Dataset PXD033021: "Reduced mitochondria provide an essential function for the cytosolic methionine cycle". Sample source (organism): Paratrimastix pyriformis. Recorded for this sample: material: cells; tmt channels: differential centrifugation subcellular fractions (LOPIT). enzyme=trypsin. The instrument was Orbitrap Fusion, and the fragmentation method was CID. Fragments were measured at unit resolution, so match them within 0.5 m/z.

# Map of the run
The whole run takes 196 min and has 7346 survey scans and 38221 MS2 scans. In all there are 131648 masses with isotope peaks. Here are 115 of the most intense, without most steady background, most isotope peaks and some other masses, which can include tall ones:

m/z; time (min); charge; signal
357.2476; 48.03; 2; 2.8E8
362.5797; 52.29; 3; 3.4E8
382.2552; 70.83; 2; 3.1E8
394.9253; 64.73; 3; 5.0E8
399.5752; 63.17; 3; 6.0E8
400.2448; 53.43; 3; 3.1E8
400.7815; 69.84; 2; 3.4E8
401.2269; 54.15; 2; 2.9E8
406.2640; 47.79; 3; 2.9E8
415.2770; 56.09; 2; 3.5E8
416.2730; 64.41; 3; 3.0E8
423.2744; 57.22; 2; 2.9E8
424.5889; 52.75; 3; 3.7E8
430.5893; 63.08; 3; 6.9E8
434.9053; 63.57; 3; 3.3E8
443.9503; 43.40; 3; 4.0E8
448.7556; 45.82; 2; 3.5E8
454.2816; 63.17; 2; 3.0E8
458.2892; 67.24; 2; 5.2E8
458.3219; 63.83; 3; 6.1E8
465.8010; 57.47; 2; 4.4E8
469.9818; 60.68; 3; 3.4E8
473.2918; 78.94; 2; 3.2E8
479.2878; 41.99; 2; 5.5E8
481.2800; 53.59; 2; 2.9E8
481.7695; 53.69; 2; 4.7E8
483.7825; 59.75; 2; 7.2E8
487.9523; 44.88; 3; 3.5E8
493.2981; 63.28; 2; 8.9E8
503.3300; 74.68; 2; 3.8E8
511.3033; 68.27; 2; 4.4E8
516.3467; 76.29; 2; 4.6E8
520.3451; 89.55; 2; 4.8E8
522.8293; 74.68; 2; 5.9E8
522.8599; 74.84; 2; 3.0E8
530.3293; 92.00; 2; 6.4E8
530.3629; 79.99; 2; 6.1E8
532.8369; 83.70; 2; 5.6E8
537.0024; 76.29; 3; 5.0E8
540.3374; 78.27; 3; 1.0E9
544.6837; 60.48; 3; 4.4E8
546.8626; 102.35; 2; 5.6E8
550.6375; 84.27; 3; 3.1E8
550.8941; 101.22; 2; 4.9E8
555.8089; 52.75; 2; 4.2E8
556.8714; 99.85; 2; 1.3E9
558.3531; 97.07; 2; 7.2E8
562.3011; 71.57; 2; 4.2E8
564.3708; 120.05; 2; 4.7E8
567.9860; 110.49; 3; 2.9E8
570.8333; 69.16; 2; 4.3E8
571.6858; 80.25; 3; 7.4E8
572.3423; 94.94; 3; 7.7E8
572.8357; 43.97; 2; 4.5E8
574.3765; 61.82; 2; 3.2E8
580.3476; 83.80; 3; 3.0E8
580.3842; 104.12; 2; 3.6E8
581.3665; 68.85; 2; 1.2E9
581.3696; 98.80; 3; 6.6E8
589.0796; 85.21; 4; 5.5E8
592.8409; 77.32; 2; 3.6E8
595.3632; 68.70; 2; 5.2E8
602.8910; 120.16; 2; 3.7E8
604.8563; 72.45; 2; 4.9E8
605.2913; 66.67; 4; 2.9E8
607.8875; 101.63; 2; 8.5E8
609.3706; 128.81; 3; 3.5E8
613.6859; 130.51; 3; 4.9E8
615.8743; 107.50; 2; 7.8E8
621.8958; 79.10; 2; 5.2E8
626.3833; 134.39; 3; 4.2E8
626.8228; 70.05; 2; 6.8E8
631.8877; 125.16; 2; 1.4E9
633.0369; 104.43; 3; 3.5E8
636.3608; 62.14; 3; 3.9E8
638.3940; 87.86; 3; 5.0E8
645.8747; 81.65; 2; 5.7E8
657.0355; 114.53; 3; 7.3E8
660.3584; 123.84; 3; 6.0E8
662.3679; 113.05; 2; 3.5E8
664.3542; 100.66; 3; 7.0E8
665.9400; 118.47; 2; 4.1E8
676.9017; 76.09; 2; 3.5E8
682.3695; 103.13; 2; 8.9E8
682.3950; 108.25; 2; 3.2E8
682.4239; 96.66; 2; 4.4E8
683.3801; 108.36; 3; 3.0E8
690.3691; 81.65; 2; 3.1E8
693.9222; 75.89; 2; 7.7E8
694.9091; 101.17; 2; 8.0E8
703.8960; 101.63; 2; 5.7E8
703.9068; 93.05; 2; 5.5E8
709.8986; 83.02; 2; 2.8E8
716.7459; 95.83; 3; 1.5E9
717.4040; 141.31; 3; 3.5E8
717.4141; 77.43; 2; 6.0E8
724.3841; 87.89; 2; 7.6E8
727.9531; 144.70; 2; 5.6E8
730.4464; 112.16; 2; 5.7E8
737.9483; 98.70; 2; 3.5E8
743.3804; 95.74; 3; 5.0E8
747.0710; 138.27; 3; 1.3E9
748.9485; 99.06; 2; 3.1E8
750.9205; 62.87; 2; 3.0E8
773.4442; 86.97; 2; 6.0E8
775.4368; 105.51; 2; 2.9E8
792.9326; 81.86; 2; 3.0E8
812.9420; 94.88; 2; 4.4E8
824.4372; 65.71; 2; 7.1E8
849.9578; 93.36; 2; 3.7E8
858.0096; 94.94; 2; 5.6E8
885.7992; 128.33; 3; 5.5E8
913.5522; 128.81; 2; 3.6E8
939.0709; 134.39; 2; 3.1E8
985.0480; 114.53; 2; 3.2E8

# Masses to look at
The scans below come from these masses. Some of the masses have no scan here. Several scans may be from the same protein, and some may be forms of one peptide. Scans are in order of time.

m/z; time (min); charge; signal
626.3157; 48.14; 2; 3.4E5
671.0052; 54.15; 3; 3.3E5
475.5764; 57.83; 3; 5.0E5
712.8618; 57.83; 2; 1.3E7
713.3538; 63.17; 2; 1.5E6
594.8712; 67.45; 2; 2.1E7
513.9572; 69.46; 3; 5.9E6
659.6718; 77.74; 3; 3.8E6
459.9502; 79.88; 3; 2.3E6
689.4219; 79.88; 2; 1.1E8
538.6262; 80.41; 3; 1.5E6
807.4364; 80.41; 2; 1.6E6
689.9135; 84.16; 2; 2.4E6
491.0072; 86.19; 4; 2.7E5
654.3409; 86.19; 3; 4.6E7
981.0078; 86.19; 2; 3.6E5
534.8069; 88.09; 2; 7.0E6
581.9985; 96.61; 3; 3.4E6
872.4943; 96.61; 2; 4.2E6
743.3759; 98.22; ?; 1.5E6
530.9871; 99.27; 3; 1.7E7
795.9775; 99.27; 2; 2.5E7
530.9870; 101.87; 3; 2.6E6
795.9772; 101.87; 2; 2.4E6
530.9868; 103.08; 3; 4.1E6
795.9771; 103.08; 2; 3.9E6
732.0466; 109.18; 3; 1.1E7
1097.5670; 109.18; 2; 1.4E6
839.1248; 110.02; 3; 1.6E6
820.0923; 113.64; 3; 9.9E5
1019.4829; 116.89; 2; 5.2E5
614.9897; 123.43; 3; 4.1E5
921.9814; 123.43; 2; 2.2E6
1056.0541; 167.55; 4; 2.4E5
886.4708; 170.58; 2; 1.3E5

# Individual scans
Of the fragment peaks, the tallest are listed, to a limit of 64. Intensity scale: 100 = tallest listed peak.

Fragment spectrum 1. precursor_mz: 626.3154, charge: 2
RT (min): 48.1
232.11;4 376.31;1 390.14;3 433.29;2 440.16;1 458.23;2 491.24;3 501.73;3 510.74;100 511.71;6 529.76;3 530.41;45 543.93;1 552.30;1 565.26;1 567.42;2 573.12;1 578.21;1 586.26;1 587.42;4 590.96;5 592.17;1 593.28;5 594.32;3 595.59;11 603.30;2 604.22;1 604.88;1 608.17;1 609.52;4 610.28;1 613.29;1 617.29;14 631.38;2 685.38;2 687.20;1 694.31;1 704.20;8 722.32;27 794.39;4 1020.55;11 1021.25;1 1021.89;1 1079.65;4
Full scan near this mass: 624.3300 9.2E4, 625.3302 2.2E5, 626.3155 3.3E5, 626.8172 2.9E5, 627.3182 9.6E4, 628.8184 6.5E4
Explained peaks: y1 +K(+229.16) (376.31) | y2 +G (433.29) | y3 +P (530.41) | y4 +T (631.38) | y5 +Y (794.39) | y7 +PE (1020.55) | y7++ (510.74) | y8++ +C(+57.02) (590.96) | b2 +AC(+57.02) (232.11) | b6 (722.32) | b6-H2O (704.20) | a5 (593.28) | p-H2O++ (617.29)
Peptide candidates:
#1 AC(+57.02)PEYTPGK(+229.16) 99%
Protein: Tenascin (PAPYR_951, A0ABQ8UT77)

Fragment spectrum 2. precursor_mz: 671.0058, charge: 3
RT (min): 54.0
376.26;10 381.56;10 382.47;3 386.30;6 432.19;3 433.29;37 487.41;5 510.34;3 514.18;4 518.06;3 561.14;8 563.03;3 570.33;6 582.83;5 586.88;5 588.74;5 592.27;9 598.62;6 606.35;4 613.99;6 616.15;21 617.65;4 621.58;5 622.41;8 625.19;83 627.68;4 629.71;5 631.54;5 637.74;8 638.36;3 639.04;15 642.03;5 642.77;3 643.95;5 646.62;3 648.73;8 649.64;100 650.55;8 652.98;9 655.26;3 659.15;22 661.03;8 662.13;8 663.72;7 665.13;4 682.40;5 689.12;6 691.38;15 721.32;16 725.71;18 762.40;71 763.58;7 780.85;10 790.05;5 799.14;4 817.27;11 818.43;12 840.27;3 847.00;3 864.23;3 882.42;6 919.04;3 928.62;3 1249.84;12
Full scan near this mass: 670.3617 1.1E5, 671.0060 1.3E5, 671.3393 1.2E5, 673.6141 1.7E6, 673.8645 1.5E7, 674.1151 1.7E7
Explained peaks: y1 +K(+229.16) (376.26) | y2 +G (433.29) | y10++ (661.03) | b4 (592.27) | b5 +V (691.38) | b6 +A (762.40) | b8++ +PC(+57.02) (510.34) | b11++ +QTD (682.40) | b12++ +S (725.71) | b13++ +Q (790.05) | b14++ +G (818.43) | b13-H2O++ (780.85) | y9++ or b10++ (625.19) | b6 isotope (763.58)
Peptide candidates:
#1 (+229.16)-GTGM(+15.99)VAPC(+57.02)QTDSQGK(+229.16) 99%
Protein: Tenascin (PAPYR_951, A0ABQ8UT77)

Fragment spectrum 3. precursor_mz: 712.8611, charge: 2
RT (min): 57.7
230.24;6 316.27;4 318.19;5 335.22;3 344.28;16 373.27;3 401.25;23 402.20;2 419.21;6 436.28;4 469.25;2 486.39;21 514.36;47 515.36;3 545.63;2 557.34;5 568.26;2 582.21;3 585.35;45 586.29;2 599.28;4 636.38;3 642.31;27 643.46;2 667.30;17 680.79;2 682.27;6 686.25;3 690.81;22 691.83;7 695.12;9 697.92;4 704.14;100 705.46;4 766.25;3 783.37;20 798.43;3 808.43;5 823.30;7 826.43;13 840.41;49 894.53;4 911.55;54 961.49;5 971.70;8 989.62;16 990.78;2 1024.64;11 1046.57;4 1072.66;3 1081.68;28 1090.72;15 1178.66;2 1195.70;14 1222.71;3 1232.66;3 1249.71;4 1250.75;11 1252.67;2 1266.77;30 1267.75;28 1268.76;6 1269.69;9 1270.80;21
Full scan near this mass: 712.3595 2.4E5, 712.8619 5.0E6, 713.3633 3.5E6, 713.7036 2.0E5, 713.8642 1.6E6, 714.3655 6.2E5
Explained peaks: y2 +C(+57.02)R (335.22) | y3 +T (436.28) | y4 +Y (599.28) | y5 +S (686.25) | y6 +P (783.37) | y7 +G (840.41) | y8 +A (911.55) | y9 +L (1024.64) | y10 +G (1081.68) | b1 +(+229.16)-N (344.28) | b2 +G (401.25) | b3 +L (514.36) | b4 +A (585.35) | b5 +G (642.31) | b7 +PS (826.43) | b8 +Y (989.62) | b9 +T (1090.72) | b10 +C(+57.02) (1250.75) | y2-NH3 (318.19) | y3-NH3 (419.21) | y4-NH3 (582.21) | y7-NH3 (823.30) | y8-NH3 (894.53) | b4-NH3 (568.26) | b7-H2O (808.43) | b8-H2O (971.70) | b9-H2O (1072.66) | b10-H2O (1232.66) | a1 (316.27) | a2 (373.27) | a3 (486.39) | a4 (557.34) | a10 (1222.71) | p-H2O++ (704.14) | b2 isotope (402.20) | b3 isotope (515.36) | b4 isotope (586.29) | b5 isotope (643.46) | b8 isotope (990.78)
Peptide candidates:
#1 (+229.16)-NGLAGPSYTC(+57.02)R 99%
Protein: Tenascin (PAPYR_951, A0ABQ8UT77)

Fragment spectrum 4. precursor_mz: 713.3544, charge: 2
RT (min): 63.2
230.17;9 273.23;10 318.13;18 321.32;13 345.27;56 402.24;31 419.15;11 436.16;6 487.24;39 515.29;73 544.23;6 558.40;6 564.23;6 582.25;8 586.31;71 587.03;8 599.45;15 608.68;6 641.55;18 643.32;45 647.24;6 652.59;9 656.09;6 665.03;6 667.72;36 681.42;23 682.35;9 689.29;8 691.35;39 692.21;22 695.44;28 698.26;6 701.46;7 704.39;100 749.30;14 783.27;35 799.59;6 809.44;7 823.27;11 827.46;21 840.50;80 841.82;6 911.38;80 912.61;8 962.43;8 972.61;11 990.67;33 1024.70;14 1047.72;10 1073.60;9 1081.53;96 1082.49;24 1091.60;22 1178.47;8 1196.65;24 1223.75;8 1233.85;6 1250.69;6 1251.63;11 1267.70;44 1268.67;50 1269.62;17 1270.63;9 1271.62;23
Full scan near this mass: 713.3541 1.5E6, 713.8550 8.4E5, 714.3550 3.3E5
Relative to scan 3, this peptide measures about 0.99 Da heavier. The peaks in common include scan 3's y3, y4, y6, y7, y8 and y10.
Explained peaks: y3 +TC(+57.02)R (436.16) | y4 +Y (599.45) | y6 +PS (783.27) | y7 +G (840.50) | y8 +A (911.38) | y10 +GL (1081.53) | b1 +(+229.16)-N(+0.98) (345.27) | b2 +G (402.24) | b3 +L (515.29) | b4 +A (586.31) | b5 +G (643.32) | b7 +PS (827.46) | b8 +Y (990.67) | b9 +T (1091.60) | b10 +C(+57.02) (1251.63) | y2-NH3 (318.13) | y3-NH3 (419.15) | y4-NH3 (582.25) | y7-NH3 (823.27) | b7-H2O (809.44) | b8-H2O (972.61) | b9-H2O (1073.60) | a3 (487.24) | a4 (558.40) | a8 (962.43) | p-H2O++ (704.39) | y10 isotope (1082.49)
Peptide candidates:
#1 (+229.16)-N(+0.98)GLAGPSYTC(+57.02)R 99%
Protein: Tenascin (PAPYR_951, A0ABQ8UT77)

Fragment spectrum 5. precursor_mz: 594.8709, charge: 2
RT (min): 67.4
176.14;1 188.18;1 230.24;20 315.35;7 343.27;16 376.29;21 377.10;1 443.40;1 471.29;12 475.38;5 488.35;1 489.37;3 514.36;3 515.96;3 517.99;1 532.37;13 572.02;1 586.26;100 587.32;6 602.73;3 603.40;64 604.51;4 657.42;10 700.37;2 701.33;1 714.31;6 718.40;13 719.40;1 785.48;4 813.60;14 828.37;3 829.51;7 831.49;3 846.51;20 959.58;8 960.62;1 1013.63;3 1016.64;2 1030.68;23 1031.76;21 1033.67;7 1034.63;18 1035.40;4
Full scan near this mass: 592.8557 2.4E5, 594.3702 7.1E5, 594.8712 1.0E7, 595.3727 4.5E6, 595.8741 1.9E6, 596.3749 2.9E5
Explained peaks: y1 +K(+229.16) (376.29) | y2 +V (475.38) | y3 +G (532.37) | y4 +A (603.40) | y5 +D (718.40) | y6 +Q (846.51) | b1 +(+229.16)-L (343.27) | b2 +Q (471.29) | b4 +DA (657.42) | b5 +G (714.31) | b6 +V (813.60) | y3-H2O (514.36) | y6-H2O (828.37) | y6-NH3 (829.51) | a1 (315.35) | a6 (785.48) | y1 isotope (377.10) | y4 isotope (604.51) | y5 isotope (719.40)
Peptide candidates:
#1 (+229.16)-LQDAGVK(+229.16) 99%
Protein: Tenascin (PAPYR_951, A0ABQ8UT77)

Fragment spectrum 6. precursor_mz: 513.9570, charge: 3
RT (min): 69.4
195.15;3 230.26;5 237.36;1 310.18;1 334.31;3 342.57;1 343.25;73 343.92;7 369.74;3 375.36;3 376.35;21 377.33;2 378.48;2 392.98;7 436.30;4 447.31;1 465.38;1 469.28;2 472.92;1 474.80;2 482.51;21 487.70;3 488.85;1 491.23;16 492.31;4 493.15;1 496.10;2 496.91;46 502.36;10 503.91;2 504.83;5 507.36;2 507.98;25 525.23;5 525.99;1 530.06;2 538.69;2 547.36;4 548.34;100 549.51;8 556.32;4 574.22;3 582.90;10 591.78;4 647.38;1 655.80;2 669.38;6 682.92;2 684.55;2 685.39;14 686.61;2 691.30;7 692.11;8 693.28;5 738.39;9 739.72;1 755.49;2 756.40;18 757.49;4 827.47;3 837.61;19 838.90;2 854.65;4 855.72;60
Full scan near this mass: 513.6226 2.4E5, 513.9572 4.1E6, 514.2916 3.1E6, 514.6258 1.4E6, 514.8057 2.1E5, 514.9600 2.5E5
Explained peaks: y1 +K(+229.16) (376.35) | y2 +D (491.23) | y3 +G (548.34) | y4 +H (685.39) | y4++ (343.25) | y5++ +V (392.98) | y6++ +S (436.30) | b2 +(+229.16)-YY (556.32) | b3 +L (669.38) | b4 +S (756.40) | b6++ +VH (496.91) | b7++ +G (525.23) | b8++ +D (582.90) | b4-H2O (738.39) | b4-H2O++ (369.74) | p-H2O+++ (507.98) | y1 isotope (377.33) | y2 isotope (492.31) | y3 isotope (549.51) | b4 isotope (757.49)
Peptide candidates:
#1 (+229.16)-YYLSVHGDK(+229.16) 99%
Protein: Tenascin (PAPYR_951, A0ABQ8UT77)

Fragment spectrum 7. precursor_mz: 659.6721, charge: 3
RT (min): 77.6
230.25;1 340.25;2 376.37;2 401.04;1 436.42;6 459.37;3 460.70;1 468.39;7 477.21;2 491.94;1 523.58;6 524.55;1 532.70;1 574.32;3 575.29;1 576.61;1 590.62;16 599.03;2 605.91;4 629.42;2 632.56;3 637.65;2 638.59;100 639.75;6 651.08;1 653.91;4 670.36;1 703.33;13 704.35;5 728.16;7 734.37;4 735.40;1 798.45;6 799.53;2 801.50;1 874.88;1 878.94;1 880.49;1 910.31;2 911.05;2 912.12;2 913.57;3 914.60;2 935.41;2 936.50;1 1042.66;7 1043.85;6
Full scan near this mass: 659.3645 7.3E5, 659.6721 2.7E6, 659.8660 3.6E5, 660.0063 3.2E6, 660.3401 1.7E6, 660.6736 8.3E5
Explained peaks: y2 +M(+15.99)K(+229.16) (523.58) | y3 +D (638.59) | y4 +C(+57.02) (798.45) | y5++ +H (468.39) | b4 (703.33) | b6 +PI (913.57) | b7 +E (1042.66) | b8++ +H (590.62) | b10++ +C(+57.02)D (728.16) | p-H2O+++ (653.91) | y2 isotope (524.55) | y3 isotope (639.75) | b4 isotope (704.35) | y4 isotope (799.53) | b6 isotope (914.60)
Peptide candidates:
#1 (+229.16)-SC(+57.02)IIPIEHC(+57.02)DM(+15.99)K(+229.16) 99%
Protein: Tenascin (PAPYR_951, A0ABQ8UT77)

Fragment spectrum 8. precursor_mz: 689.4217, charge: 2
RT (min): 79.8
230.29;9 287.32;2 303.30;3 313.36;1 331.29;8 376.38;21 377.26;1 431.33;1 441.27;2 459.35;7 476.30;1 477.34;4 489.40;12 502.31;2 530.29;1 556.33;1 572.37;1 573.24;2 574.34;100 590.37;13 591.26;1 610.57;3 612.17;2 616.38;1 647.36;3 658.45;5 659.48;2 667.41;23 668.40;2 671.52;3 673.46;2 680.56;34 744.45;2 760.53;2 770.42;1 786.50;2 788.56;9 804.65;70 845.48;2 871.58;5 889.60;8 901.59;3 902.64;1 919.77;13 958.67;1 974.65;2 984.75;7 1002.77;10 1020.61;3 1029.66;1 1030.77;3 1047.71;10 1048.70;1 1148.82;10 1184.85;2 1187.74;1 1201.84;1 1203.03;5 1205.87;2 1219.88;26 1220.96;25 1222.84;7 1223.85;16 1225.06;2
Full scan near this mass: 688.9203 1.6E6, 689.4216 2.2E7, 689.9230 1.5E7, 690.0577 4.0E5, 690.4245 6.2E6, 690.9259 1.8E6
Explained peaks: y1 +K(+229.16) (376.38) | y2 +L (489.40) | y3 +T (590.37) | y5 +IT (804.65) | y6 +D (919.77) | y7 +Q (1047.71) | b1 +(+229.16)-T (331.29) | b2 +Q (459.35) | b3 +D (574.34) | b5 +IT (788.56) | b6 +T (889.60) | b7 +L (1002.77) | y6-H2O (901.59) | y7-NH3 (1030.77) | b6-H2O (871.58) | b7-H2O (984.75) | a1 (303.30) | a5 (760.53) | p-H2O++ (680.56) | y1 isotope (377.26) | y3 isotope (591.26) | y7 isotope (1048.70)
Peptide candidates:
#1 (+229.16)-TQDITTLK(+229.16) 99%
Protein: Tenascin (PAPYR_951, A0ABQ8UT77)

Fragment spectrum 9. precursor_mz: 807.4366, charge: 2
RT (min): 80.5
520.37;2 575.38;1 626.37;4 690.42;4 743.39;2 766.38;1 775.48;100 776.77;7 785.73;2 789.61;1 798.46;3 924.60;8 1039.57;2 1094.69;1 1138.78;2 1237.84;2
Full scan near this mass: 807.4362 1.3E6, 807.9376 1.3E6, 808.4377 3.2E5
Explained peaks: y3 +SGK(+229.16) (520.37) | y7 (924.60) | y8 +D (1039.57) | b3 +(+229.16)-M(+15.99)VV (575.38) | b4 +D (690.42) | b8 (1094.69) | p-H2O++ (798.46)
Peptide candidates:
#1 (+229.16)-M(+15.99)VVDSSMVSGK(+229.16) 90%
Protein: Tenascin (PAPYR_951, A0ABQ8UT77)

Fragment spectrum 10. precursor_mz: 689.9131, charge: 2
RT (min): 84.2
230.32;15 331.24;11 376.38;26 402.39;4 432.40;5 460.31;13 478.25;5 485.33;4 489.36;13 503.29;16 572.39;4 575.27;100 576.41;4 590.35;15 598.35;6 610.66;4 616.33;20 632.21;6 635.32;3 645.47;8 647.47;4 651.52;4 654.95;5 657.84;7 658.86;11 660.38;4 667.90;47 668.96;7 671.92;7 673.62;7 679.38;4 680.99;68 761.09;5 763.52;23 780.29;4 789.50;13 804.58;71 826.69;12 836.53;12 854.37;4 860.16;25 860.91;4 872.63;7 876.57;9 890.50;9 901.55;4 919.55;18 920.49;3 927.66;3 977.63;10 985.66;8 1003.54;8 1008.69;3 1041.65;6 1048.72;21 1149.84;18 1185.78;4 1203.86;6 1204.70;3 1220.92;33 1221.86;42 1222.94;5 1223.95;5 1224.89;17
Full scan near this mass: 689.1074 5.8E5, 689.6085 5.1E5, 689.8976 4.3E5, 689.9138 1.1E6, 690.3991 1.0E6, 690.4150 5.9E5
Against scan 8, the neutral mass is about 0.98 Da heavier. Recurring here: that scan's b1, y1, y2, y3, y5 and y6.
Explained peaks: y1 +K(+229.16) (376.38) | y2 +L (489.36) | y3 +T (590.35) | y5 +IT (804.58) | y6 +D (919.55) | y7 +Q(+0.98) (1048.72) | b1 +(+229.16)-T (331.24) | b2 +Q(+0.98) (460.31) | b3 +D (575.27) | b5 +IT (789.50) | b6 +T (890.50) | b7 +L (1003.54) | y3-H2O (572.39) | y6-H2O (901.55) | b6-H2O (872.63) | b7-H2O (985.66) | a2 (432.40) | a4 (660.38) | p-H2O++ (680.99) | b3 isotope (576.41) | y6 isotope (920.49)
Peptide candidates:
#1 (+229.16)-TQ(+0.98)DITTLK(+229.16) 99%
Protein: Tenascin (PAPYR_951, A0ABQ8UT77)

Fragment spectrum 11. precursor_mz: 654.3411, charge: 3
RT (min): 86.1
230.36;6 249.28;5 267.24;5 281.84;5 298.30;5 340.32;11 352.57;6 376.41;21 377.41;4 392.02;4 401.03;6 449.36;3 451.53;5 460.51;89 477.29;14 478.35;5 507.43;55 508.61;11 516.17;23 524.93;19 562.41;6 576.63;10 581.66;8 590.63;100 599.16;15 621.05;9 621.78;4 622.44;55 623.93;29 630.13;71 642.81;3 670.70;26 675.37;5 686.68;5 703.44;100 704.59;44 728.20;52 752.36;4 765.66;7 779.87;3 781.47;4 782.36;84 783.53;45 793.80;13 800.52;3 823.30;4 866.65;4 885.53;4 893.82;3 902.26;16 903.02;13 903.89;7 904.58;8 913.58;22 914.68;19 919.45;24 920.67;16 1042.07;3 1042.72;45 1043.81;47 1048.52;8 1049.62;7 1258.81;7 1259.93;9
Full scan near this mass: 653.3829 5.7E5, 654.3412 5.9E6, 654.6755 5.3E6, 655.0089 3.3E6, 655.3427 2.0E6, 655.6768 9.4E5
Relative to scan 7, the neutral mass is about 15.99 Da lighter. Recurring here: that scan's b4, b6, b7, b8++ and b10++. Moved by the same mass, divided by the ion's charge: scan 7's y2 to 507.43, y3 to 622.44, y4 to 782.36, y5++ to 460.51.
Explained peaks: y1 +K(+229.16) (376.41) | y2 +M (507.43) | y3 +D (622.44) | y4 +C(+57.02) (782.36) | y5 +H (919.45) | y5++ (460.51) | y6 +E (1048.52) | y6++ (524.93) | y8 +PI (1258.81) | y8++ (630.13) | y9++ +I (686.68) | b2 +(+229.16)-SC(+57.02) (477.29) | b4 +II (703.44) | b5 +P (800.52) | b6 +I (913.58) | b7 +E (1042.72) | b8++ +H (590.63) | b9++ +C(+57.02) (670.70) | b10++ +D (728.20) | b11++ +M (793.80) | y8-H2O++ (621.05) | a2 (449.36) | a3 (562.41) | y1 isotope (377.41) | b2 isotope (478.35) | y2 isotope (508.61) | b4 isotope (704.59) | y4 isotope (783.53) | y6 isotope (1049.62)
Peptide candidates:
#1 (+229.16)-SC(+57.02)IIPIEHC(+57.02)DMK(+229.16) 99%
Protein: Tenascin (PAPYR_951, A0ABQ8UT77)

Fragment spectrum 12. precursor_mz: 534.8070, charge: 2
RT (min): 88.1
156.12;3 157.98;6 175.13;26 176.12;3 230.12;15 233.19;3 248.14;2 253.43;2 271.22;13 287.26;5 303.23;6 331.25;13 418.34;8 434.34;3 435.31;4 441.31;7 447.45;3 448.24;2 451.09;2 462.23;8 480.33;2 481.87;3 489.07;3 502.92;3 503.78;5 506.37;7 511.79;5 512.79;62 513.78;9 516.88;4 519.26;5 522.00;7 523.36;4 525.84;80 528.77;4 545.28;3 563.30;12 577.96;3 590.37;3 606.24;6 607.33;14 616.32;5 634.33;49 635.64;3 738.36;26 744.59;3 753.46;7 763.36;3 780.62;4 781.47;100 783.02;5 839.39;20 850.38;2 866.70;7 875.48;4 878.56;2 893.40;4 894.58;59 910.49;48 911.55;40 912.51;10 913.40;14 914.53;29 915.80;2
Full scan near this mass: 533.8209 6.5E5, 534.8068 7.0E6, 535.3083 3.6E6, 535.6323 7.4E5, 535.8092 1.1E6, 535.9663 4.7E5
Explained peaks: y1 +R (175.13) | y3 +FL (435.31) | y4 +A (506.37) | y5 +T (607.33) | y6 +M (738.36) | b1 +(+229.16)-T (331.25) | b2 +M (462.23) | b3 +T (563.30) | b4 +A (634.33) | b5 +F (781.47) | b6 +L (894.58) | y2-NH3 (271.22) | y3-NH3 (418.34) | y5-NH3 (590.37) | b3-H2O (545.28) | b4-H2O (616.32) | b5-H2O (763.36) | a1 (303.23) | a2 (434.34) | a5 (753.46) | p-H2O++ (525.84)
Peptide candidates:
#1 (+229.16)-TMTAFLR 99%
Protein: Tenascin (PAPYR_951, A0ABQ8UT77)

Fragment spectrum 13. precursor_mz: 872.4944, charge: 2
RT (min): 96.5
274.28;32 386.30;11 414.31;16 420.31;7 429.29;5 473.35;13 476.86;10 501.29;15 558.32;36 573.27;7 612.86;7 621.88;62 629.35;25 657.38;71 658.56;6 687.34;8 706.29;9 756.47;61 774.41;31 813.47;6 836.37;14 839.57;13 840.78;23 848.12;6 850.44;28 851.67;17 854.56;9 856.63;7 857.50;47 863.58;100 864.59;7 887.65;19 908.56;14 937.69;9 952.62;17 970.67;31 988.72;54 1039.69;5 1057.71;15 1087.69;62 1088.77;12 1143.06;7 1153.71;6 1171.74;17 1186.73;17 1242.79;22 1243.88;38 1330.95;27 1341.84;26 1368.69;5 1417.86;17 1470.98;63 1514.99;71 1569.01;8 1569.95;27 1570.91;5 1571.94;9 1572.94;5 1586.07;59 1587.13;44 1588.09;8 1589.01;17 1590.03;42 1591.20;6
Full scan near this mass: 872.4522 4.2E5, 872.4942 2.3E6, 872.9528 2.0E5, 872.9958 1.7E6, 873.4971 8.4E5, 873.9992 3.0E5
Explained peaks: y2 +VR (274.28) | y5 +AVE (573.27) | y6 +N (687.34) | y7 +S (774.41) | y8 +L (887.65) | y9 +T (988.72) | y10 +V (1087.69) | y11 +V (1186.73) | y12 +G (1243.88) | y13 +S (1330.95) | y14 +S (1417.86) | b2 +(+229.16)-PS (414.31) | b3 +S (501.29) | b4 +G (558.32) | b5 +V (657.38) | b6 +V (756.47) | b7 +T (857.50) | b8 +L (970.67) | b9 +S (1057.71) | b10 +N (1171.74) | b11 +A (1242.79) | b12 +V (1341.84) | b13 +E (1470.98) | b14 +V (1569.95) | b7-H2O (839.57) | b8-H2O (952.62) | b9-H2O (1039.69) | b10-H2O (1153.71) | a3 (473.35) | a5 (629.35) | a2 or y3-NH3 (386.30) | p-H2O++ (863.58) | b5 isotope (658.56) | y10 isotope (1088.77) | b14 isotope (1570.91)
Peptide candidates:
#1 (+229.16)-PSSGVVTLSNAVEVR 99%
Protein: Tenascin (PAPYR_951, A0ABQ8UT77)

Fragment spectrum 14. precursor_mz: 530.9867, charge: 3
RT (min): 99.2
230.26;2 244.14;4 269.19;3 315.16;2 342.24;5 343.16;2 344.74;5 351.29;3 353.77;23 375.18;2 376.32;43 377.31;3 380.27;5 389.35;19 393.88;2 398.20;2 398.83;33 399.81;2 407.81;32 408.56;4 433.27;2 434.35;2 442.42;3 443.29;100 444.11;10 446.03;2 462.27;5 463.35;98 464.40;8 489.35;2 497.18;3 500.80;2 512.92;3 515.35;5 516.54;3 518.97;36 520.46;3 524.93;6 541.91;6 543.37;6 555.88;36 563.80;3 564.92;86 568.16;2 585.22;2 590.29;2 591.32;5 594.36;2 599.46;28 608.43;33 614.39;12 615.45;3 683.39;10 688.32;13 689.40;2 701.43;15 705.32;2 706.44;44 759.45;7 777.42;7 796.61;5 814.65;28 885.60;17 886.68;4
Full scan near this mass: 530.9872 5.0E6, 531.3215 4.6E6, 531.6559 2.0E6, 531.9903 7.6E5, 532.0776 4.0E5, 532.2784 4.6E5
Explained peaks: y1 +K(+229.16) (376.32) | y2 +S (463.35) | y4 +GA (591.32) | y5 +N(+0.98) (706.44) | y5++ (353.77) | y6 +A (777.42) | y6++ (389.35) | b3 +(+229.16)-LTV (543.37) | b4 +A (614.39) | b5 +S (701.43) | b6 +L (814.65) | b6++ (407.81) | b7 +A (885.60) | b7++ (443.29) | b8++ +N(+0.98) (500.80) | b10++ +GA (564.92) | b11++ +S (608.43) | y5-H2O (688.32) | y6-H2O (759.45) | b5-H2O (683.39) | b6-H2O++ (398.83) | b10-H2O++ (555.88) | b11-H2O++ (599.46) | y1 isotope (377.31) | y2 isotope (464.40) | b4 isotope (615.45) | y5-H2O isotope (689.40) | b7 isotope (886.68)
Peptide candidates:
#1 (+229.16)-LTVASLAN(+0.98)GASK(+229.16) 99%
Protein: Tenascin (PAPYR_951, A0ABQ8UT77)

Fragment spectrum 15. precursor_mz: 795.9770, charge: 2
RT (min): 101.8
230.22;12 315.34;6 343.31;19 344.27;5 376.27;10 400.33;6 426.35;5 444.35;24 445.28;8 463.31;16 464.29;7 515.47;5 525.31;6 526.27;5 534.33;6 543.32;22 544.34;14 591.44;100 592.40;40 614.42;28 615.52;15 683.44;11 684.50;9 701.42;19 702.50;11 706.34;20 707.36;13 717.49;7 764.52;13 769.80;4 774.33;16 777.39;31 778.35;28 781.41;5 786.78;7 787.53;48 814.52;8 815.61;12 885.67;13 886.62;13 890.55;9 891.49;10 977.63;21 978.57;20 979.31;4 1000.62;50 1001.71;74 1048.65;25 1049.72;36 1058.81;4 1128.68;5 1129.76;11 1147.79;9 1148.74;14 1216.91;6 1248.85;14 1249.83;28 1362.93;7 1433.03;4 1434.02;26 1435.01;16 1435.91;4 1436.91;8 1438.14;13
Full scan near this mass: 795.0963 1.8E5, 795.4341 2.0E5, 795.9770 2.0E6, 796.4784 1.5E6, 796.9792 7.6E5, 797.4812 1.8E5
Same neutral mass as scan 14, at another charge, but 3 min later. The peaks in common include that scan's b5, b6, b7, y1, y2, y4, y5 and y6.
Explained peaks: y1 +K(+229.16) (376.27) | y2 +S (463.31) | y3 +A (534.33) | y4 +G (591.44) | y5 +N(+0.98) (706.34) | y6 +A (777.39) | y7 +L (890.55) | y8 +S (977.63) | y9 +A (1048.65) | y10 +V (1147.79) | y11 +T (1248.85) | b1 +(+229.16)-L (343.31) | b2 +T (444.35) | b3 +V (543.32) | b4 +A (614.42) | b5 +S (701.42) | b6 +L (814.52) | b7 +A (885.67) | b8 +N(+0.98) (1000.62) | b10 +GA (1128.68) | y10-H2O (1129.76) | b2-H2O (426.35) | b5-H2O (683.44) | a1 (315.34) | a3 (515.47) | y2 isotope (464.29) | y4 isotope (592.40) | b5 isotope (702.50)
Peptide candidates:
#1 (+229.16)-LTVASLAN(+0.98)GASK(+229.16) 99%
Protein: Tenascin (PAPYR_951, A0ABQ8UT77)

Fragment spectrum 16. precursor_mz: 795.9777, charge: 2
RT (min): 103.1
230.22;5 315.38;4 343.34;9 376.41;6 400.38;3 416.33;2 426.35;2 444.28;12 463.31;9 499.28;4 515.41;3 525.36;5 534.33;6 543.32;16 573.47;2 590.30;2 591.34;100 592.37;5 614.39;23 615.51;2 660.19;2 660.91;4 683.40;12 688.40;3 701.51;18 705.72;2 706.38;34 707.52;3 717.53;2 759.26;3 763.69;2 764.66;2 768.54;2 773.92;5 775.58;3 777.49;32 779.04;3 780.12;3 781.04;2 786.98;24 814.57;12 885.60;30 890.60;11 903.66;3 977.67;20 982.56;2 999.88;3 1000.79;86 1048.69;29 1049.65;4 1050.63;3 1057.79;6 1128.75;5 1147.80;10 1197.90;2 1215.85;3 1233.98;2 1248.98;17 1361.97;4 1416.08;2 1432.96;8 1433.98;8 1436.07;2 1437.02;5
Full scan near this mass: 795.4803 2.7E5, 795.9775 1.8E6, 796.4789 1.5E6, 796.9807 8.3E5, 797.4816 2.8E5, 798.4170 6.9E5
The same precursor as scan 15. Recurring here: scan 15's y4, y5, y6, y7, y8, y9, y10 and y11.
Explained peaks: y1 +K(+229.16) (376.41) | y2 +S (463.31) | y3 +A (534.33) | y4 +G (591.34) | y5 +N(+0.98) (706.38) | y6 +A (777.49) | y7 +L (890.60) | y8 +S (977.67) | y9 +A (1048.69) | y10 +V (1147.80) | y11 +T (1248.98) | b1 +(+229.16)-L (343.34) | b2 +T (444.28) | b3 +V (543.32) | b4 +A (614.39) | b5 +S (701.51) | b6 +L (814.57) | b7 +A (885.60) | b8 +N(+0.98) (1000.79) | b9 +G (1057.79) | b10 +A (1128.75) | b11 +S (1215.85) | y4-H2O (573.47) | y5-H2O (688.40) | b2-H2O (426.35) | b3-H2O (525.36) | b5-H2O (683.40) | b8-H2O (982.56) | a1 (315.38) | a2 (416.33) | a3 (515.41) | p-H2O++ (786.98) | y4 isotope (592.37) | b4 isotope (615.51) | y5 isotope (707.52) | y9 isotope (1049.65)
Peptide candidates:
#1 (+229.16)-LTVASLAN(+0.98)GASK(+229.16) 99%
Protein: Tenascin (PAPYR_951, A0ABQ8UT77)

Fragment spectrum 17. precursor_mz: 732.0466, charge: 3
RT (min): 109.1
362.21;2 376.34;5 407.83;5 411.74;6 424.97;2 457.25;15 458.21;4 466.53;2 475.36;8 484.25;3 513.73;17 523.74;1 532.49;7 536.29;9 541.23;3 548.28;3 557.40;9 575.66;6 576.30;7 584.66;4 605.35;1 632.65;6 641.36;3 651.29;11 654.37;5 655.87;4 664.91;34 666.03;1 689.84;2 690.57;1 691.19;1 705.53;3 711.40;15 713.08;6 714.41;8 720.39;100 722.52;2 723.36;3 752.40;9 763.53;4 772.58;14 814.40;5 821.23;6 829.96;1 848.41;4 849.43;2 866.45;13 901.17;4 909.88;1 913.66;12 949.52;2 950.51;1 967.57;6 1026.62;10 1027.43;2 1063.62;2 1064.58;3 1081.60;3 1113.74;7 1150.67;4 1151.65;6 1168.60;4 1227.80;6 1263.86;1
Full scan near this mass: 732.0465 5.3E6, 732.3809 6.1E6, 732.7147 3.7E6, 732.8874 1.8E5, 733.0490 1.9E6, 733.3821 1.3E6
Explained peaks: y1 +K(+229.16) (376.34) | y2 +C(+57.02) (536.29) | y3 +D (651.29) | y4 +T (752.40) | y5 +N (866.45) | y6 +T (967.57) | y6++ (484.25) | y7 +N (1081.60) | y7++ (541.23) | y8 +S (1168.60) | y9++ +L (641.36) | b4 (654.37) | b5 +C(+57.02) (814.40) | b6 +V (913.66) | b6++ (457.25) | b7 +L (1026.62) | b7++ (513.73) | b8 +S (1113.74) | b8++ (557.40) | b9 +N (1227.80) | b10++ +T (664.91) | b12++ +NT (772.58) | y5-H2O (848.41) | y6-H2O (949.52) | y6-H2O isotope (950.51) | b7 isotope (1027.43)
Peptide candidates:
#1 (+229.16)-DLPVC(+57.02)VLSNTNTDC(+57.02)K(+229.16) 99%
Protein: Tenascin (PAPYR_951, A0ABQ8UT77)

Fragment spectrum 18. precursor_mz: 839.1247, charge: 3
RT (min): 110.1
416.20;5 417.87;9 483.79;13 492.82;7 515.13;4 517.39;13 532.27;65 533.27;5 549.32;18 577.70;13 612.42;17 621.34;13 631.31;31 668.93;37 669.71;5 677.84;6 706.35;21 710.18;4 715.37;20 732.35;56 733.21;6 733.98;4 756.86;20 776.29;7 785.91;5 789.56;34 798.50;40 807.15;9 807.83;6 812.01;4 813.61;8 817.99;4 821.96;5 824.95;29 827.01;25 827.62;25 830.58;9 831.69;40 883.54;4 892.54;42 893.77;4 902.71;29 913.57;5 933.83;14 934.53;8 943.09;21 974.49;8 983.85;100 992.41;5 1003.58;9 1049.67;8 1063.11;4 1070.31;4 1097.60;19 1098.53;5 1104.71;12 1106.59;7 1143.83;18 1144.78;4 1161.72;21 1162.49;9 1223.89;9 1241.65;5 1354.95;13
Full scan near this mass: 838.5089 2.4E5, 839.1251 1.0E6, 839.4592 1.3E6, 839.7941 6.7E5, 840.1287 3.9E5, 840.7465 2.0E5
Explained peaks: y4 (532.27) | y5 +V (631.31) | y6 +T (732.35) | y7 +V (831.69) | y8 +A (902.71) | y9 +T (1003.58) | y10 +T (1104.71) | y11 +G (1161.72) | y14++ +GSI (710.18) | b3 +(+229.16)-SVT (517.39) | b7 (913.57) | b9 +AL (1097.60) | b11 +GS (1241.65) | b11++ (621.34) | b12 +I (1354.95) | b12++ (677.84) | b13++ +G (706.35) | b14++ +T (756.86) | b17++ +TAV (892.54) | b20++ +TVN (1049.67) | b21++ +N (1106.59) | b11-H2O++ (612.42) | b12-H2O++ (668.93) | b15-H2O++ (798.50) | b17-H2O++ (883.54) | b19-H2O++ (983.85) | b5 or y6-NH3 (715.37) | y4 isotope (533.27) | y6 isotope (733.21) | b9 isotope (1098.53)
Peptide candidates:
#1 (+229.16)-SVTPTPTALGSIGTTAVTVNNQ(+0.98)R 90%
#2 (+229.16)-SVTPTPTALGSIGTTAVTVNN(+0.98)QR 5%
Protein: Tenascin (PAPYR_951, A0ABQ8UT77)

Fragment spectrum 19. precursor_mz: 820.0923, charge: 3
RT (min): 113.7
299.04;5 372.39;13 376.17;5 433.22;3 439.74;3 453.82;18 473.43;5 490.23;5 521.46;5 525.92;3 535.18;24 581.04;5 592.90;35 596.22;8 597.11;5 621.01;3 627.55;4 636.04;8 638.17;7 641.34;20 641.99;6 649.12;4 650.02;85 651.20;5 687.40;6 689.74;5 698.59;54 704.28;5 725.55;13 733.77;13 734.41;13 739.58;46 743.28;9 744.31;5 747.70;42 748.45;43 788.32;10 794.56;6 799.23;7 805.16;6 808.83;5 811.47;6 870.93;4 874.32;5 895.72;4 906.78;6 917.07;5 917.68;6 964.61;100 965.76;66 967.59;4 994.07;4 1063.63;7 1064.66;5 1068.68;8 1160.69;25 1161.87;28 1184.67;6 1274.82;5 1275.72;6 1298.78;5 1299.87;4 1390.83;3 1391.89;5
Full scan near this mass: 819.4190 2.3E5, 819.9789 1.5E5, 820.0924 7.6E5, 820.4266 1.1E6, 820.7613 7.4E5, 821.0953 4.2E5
Explained peaks: y4 (490.23) | y8 (964.61) | y9 +V (1063.63) | y10 +P (1160.69) | y10++ (581.04) | y11 +N (1274.82) | y11++ (638.17) | b4 (596.22) | b5 +F (743.28) | b6++ +Y (453.82) | b7++ +Y (535.18) | b8 +D (1184.67) | b8++ (592.90) | b9 +N (1298.78) | b9++ (650.02) | b10++ +P (698.59) | b11++ +V (747.70) | b5-H2O (725.55) | b2 or b5++ (372.39) | b5 isotope (744.31) | y8 isotope (965.76) | y9 isotope (1064.66) | b9 isotope (1299.87)
Peptide candidates:
#1 (+229.16)-AASHFYYDNPVPYTLTLTR 99%
Protein: Tenascin (PAPYR_951, A0ABQ8UT77)

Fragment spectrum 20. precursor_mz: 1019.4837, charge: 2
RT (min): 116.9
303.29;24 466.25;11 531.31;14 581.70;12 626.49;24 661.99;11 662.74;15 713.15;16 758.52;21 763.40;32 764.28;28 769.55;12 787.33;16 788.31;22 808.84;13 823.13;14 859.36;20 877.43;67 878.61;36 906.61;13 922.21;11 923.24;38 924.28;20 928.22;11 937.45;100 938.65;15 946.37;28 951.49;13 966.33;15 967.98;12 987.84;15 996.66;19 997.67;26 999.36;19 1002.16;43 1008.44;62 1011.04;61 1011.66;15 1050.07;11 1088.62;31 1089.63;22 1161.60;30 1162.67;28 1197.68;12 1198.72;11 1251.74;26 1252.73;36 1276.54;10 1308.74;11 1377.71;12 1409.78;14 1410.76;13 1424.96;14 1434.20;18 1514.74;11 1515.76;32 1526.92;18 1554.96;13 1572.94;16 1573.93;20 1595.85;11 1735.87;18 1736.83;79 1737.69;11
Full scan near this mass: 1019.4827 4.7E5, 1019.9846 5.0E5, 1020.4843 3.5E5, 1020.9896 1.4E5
Explained peaks: y3 +YHF (466.25) | y6 +GTY (787.33) | y9 +PNY (1161.60) | b3 +(+229.16)-TLS (531.31) | b5 +MT (763.40) | b6 +N (877.43) | b8 +PN (1088.62) | b9 +Y (1251.74) | b10 +G (1308.74) | b11 +T (1409.78) | b12 +Y (1572.94) | b13 +Y (1735.87) | b6-H2O (859.36) | b12-H2O (1554.96) | y2 or a1 (303.29) | b6 isotope (878.61) | b8 isotope (1089.63) | b11 isotope (1410.76) | b12 isotope (1573.93)
Peptide candidates:
#1 (+229.16)-TLSMTNPNYGTYYHF 99%
Protein: Tenascin (PAPYR_951, A0ABQ8UT77)

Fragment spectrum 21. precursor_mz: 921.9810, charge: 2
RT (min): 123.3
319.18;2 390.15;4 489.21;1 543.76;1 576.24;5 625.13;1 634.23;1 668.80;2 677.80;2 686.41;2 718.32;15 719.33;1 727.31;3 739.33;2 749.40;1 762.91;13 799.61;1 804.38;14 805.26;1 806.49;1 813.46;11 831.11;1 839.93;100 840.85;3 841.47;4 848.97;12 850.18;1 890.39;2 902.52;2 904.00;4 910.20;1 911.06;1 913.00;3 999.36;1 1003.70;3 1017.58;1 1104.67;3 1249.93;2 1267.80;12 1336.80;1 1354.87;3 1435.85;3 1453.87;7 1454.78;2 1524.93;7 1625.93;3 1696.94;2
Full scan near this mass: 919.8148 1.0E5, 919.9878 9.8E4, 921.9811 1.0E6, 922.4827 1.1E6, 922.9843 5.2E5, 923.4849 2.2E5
Explained peaks: y4 (390.15) | y6 +SV (576.24) | y7 +Y (739.33) | y8 +T (839.93) | b7 (1003.70) | b8 +T (1104.67) | b9 +Y (1267.80) | b10 +S (1354.87) | b11 +V (1453.87) | b12 +A (1524.93) | b13 +T (1625.93) | b14 +A (1696.94) | b9-H2O (1249.93) | b11-H2O (1435.85) | p-H2O++ (913.00) | y8 isotope (840.85) | b11 isotope (1454.78)
Peptide candidates:
#1 (+229.16)-ELTIDTTTYSVATAQ 99%
Protein: Tenascin (PAPYR_951, A0ABQ8UT77)

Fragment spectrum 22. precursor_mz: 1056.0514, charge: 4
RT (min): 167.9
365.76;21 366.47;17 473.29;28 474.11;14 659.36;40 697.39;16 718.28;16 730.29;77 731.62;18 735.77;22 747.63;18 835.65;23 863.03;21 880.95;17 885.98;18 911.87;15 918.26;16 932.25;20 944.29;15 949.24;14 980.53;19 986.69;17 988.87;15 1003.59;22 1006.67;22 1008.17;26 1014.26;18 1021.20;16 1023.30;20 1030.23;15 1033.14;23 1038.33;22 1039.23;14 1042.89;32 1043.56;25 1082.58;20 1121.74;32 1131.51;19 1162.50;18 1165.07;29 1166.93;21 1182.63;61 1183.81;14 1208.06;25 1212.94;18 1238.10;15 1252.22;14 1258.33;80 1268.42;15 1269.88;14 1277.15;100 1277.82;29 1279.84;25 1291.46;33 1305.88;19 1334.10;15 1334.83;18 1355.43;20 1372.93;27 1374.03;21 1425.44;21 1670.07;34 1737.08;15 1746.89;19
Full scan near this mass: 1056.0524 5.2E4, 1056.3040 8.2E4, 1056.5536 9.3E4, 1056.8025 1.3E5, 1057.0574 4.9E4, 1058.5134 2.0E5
Explained peaks: y4 (730.29) | y8 (1269.88) | y21++ (1277.15) | y24++ +PLS (1425.44) | b9 (1212.94) | b10 +C(+57.02) (1372.93) | b13 +PLS (1670.07) | b22++ (1252.22) | b30++ (1746.89) | b10 isotope (1374.03)
Peptide candidates:
#1 (+229.16)-VWLDTAPVTC(+57.02)PLSPPSAPIATVTSFNYYNVPPC(+57.02)K(+229.16) 35%
Protein: Tenascin (PAPYR_951, A0ABQ8UT77), if the peptide is right

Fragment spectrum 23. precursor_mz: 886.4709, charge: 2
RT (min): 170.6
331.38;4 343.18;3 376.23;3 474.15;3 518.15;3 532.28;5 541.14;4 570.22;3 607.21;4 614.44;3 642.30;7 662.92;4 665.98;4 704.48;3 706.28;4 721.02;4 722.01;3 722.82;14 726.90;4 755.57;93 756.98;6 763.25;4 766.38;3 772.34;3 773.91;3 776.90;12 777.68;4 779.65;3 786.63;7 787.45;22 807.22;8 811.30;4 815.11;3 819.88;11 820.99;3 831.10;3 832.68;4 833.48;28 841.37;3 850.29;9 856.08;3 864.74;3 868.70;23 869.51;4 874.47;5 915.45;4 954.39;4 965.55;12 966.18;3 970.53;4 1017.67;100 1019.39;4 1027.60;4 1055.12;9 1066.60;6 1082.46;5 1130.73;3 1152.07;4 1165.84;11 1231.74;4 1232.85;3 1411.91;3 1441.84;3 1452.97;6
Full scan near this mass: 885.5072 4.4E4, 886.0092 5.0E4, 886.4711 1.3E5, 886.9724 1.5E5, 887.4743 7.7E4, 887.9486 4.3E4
Explained peaks: y5 (607.21) | y6 +V (706.28) | y7 +T (807.22) | y9 +PL (1017.67) | y11 +TI (1231.74) | y13 +PL (1441.84) | b1 +(+229.16)-T (331.38) | b4 +PLT (642.30) | b5 +I (755.57) | b7 +PL (965.55) | b8 +T (1066.60) | b9 +V (1165.84) | b12 +DGD (1452.97) | y4-H2O (474.15) | a4 (614.44) | y11 isotope (1232.85)
Peptide candidates:
#1 (+229.16)-TPLTIPLTVDGDWD 99%
Protein: Tenascin (PAPYR_951, A0ABQ8UT77)

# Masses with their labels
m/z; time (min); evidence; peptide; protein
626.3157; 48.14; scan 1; AC(+57.02)PEYTPGK(+229.16); Tenascin (A0ABQ8UT77)
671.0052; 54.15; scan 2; (+229.16)-GTGM(+15.99)VAPC(+57.02)QTDSQGK(+229.16); Tenascin (A0ABQ8UT77)
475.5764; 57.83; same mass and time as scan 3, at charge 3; (+229.16)-NGLAGPSYTC(+57.02)R; Tenascin (A0ABQ8UT77)
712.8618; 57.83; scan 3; (+229.16)-NGLAGPSYTC(+57.02)R; Tenascin (A0ABQ8UT77)
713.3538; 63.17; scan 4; (+229.16)-N(+0.98)GLAGPSYTC(+57.02)R; Tenascin (A0ABQ8UT77)
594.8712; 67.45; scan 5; (+229.16)-LQDAGVK(+229.16); Tenascin (A0ABQ8UT77)
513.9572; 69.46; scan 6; (+229.16)-YYLSVHGDK(+229.16); Tenascin (A0ABQ8UT77)
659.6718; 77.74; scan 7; (+229.16)-SC(+57.02)IIPIEHC(+57.02)DM(+15.99)K(+229.16); Tenascin (A0ABQ8UT77)
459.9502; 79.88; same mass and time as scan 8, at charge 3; (+229.16)-TQDITTLK(+229.16); Tenascin (A0ABQ8UT77)
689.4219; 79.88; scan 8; (+229.16)-TQDITTLK(+229.16); Tenascin (A0ABQ8UT77)
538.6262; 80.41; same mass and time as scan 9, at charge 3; (+229.16)-M(+15.99)VVDSSMVSGK(+229.16); Tenascin (A0ABQ8UT77)
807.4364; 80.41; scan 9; (+229.16)-M(+15.99)VVDSSMVSGK(+229.16); Tenascin (A0ABQ8UT77)
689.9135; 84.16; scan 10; (+229.16)-TQ(+0.98)DITTLK(+229.16); Tenascin (A0ABQ8UT77)
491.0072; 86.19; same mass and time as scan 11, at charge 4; (+229.16)-SC(+57.02)IIPIEHC(+57.02)DMK(+229.16); Tenascin (A0ABQ8UT77)
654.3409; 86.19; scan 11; (+229.16)-SC(+57.02)IIPIEHC(+57.02)DMK(+229.16); Tenascin (A0ABQ8UT77)
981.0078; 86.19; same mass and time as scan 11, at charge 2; (+229.16)-SC(+57.02)IIPIEHC(+57.02)DMK(+229.16); Tenascin (A0ABQ8UT77)
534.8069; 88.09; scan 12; (+229.16)-TMTAFLR; Tenascin (A0ABQ8UT77)
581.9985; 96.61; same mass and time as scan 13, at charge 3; (+229.16)-PSSGVVTLSNAVEVR; Tenascin (A0ABQ8UT77)
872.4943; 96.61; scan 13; (+229.16)-PSSGVVTLSNAVEVR; Tenascin (A0ABQ8UT77)
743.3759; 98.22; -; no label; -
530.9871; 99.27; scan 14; (+229.16)-LTVASLAN(+0.98)GASK(+229.16); Tenascin (A0ABQ8UT77)
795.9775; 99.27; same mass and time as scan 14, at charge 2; (+229.16)-LTVASLAN(+0.98)GASK(+229.16); Tenascin (A0ABQ8UT77)
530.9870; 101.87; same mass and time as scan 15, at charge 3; (+229.16)-LTVASLAN(+0.98)GASK(+229.16); Tenascin (A0ABQ8UT77)
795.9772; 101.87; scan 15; (+229.16)-LTVASLAN(+0.98)GASK(+229.16); Tenascin (A0ABQ8UT77)
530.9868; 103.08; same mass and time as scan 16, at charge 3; (+229.16)-LTVASLAN(+0.98)GASK(+229.16); Tenascin (A0ABQ8UT77)
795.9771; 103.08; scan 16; (+229.16)-LTVASLAN(+0.98)GASK(+229.16); Tenascin (A0ABQ8UT77)
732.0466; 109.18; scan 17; (+229.16)-DLPVC(+57.02)VLSNTNTDC(+57.02)K(+229.16); Tenascin (A0ABQ8UT77)
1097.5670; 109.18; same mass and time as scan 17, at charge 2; (+229.16)-DLPVC(+57.02)VLSNTNTDC(+57.02)K(+229.16); Tenascin (A0ABQ8UT77)
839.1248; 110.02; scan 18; (+229.16)-SVTPTPTALGSIGTTAVTVNNQ(+0.98)R (site uncertain); Tenascin (A0ABQ8UT77)
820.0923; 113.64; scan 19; (+229.16)-AASHFYYDNPVPYTLTLTR; Tenascin (A0ABQ8UT77)
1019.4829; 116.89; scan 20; (+229.16)-TLSMTNPNYGTYYHF; Tenascin (A0ABQ8UT77)
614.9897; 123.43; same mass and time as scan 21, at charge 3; (+229.16)-ELTIDTTTYSVATAQ; Tenascin (A0ABQ8UT77)
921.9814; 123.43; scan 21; (+229.16)-ELTIDTTTYSVATAQ; Tenascin (A0ABQ8UT77)
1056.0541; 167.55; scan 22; (+229.16)-VWLDTAPVTC(+57.02)PLSPPSAPIATVTSFNYYNVPPC(+57.02)K(+229.16) (only a guess); Tenascin (A0ABQ8UT77), if the peptide is right
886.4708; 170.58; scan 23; (+229.16)-TPLTIPLTVDGDWD; Tenascin (A0ABQ8UT77)

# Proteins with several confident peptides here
- Scans 1, 2, 3, 4, 5, 6, 7, 8, 9, 10, 11, 12, 13, 14, 15, 16, 17, 18, 19, 20, 21 and 23: 17 peptides of Tenascin (PAPYR_951, A0ABQ8UT77). These scans cover residues 154-176, 283-290, 492-503, 513-531, 621-629, 640-660, 717-731, 768-782, 794-804, 825-835, 945-951, 1309-1323, 1361-1375, 1436-1450, 1491-1499 and 1664-1675 of its 3574 residues. Scan 22 may belong here too.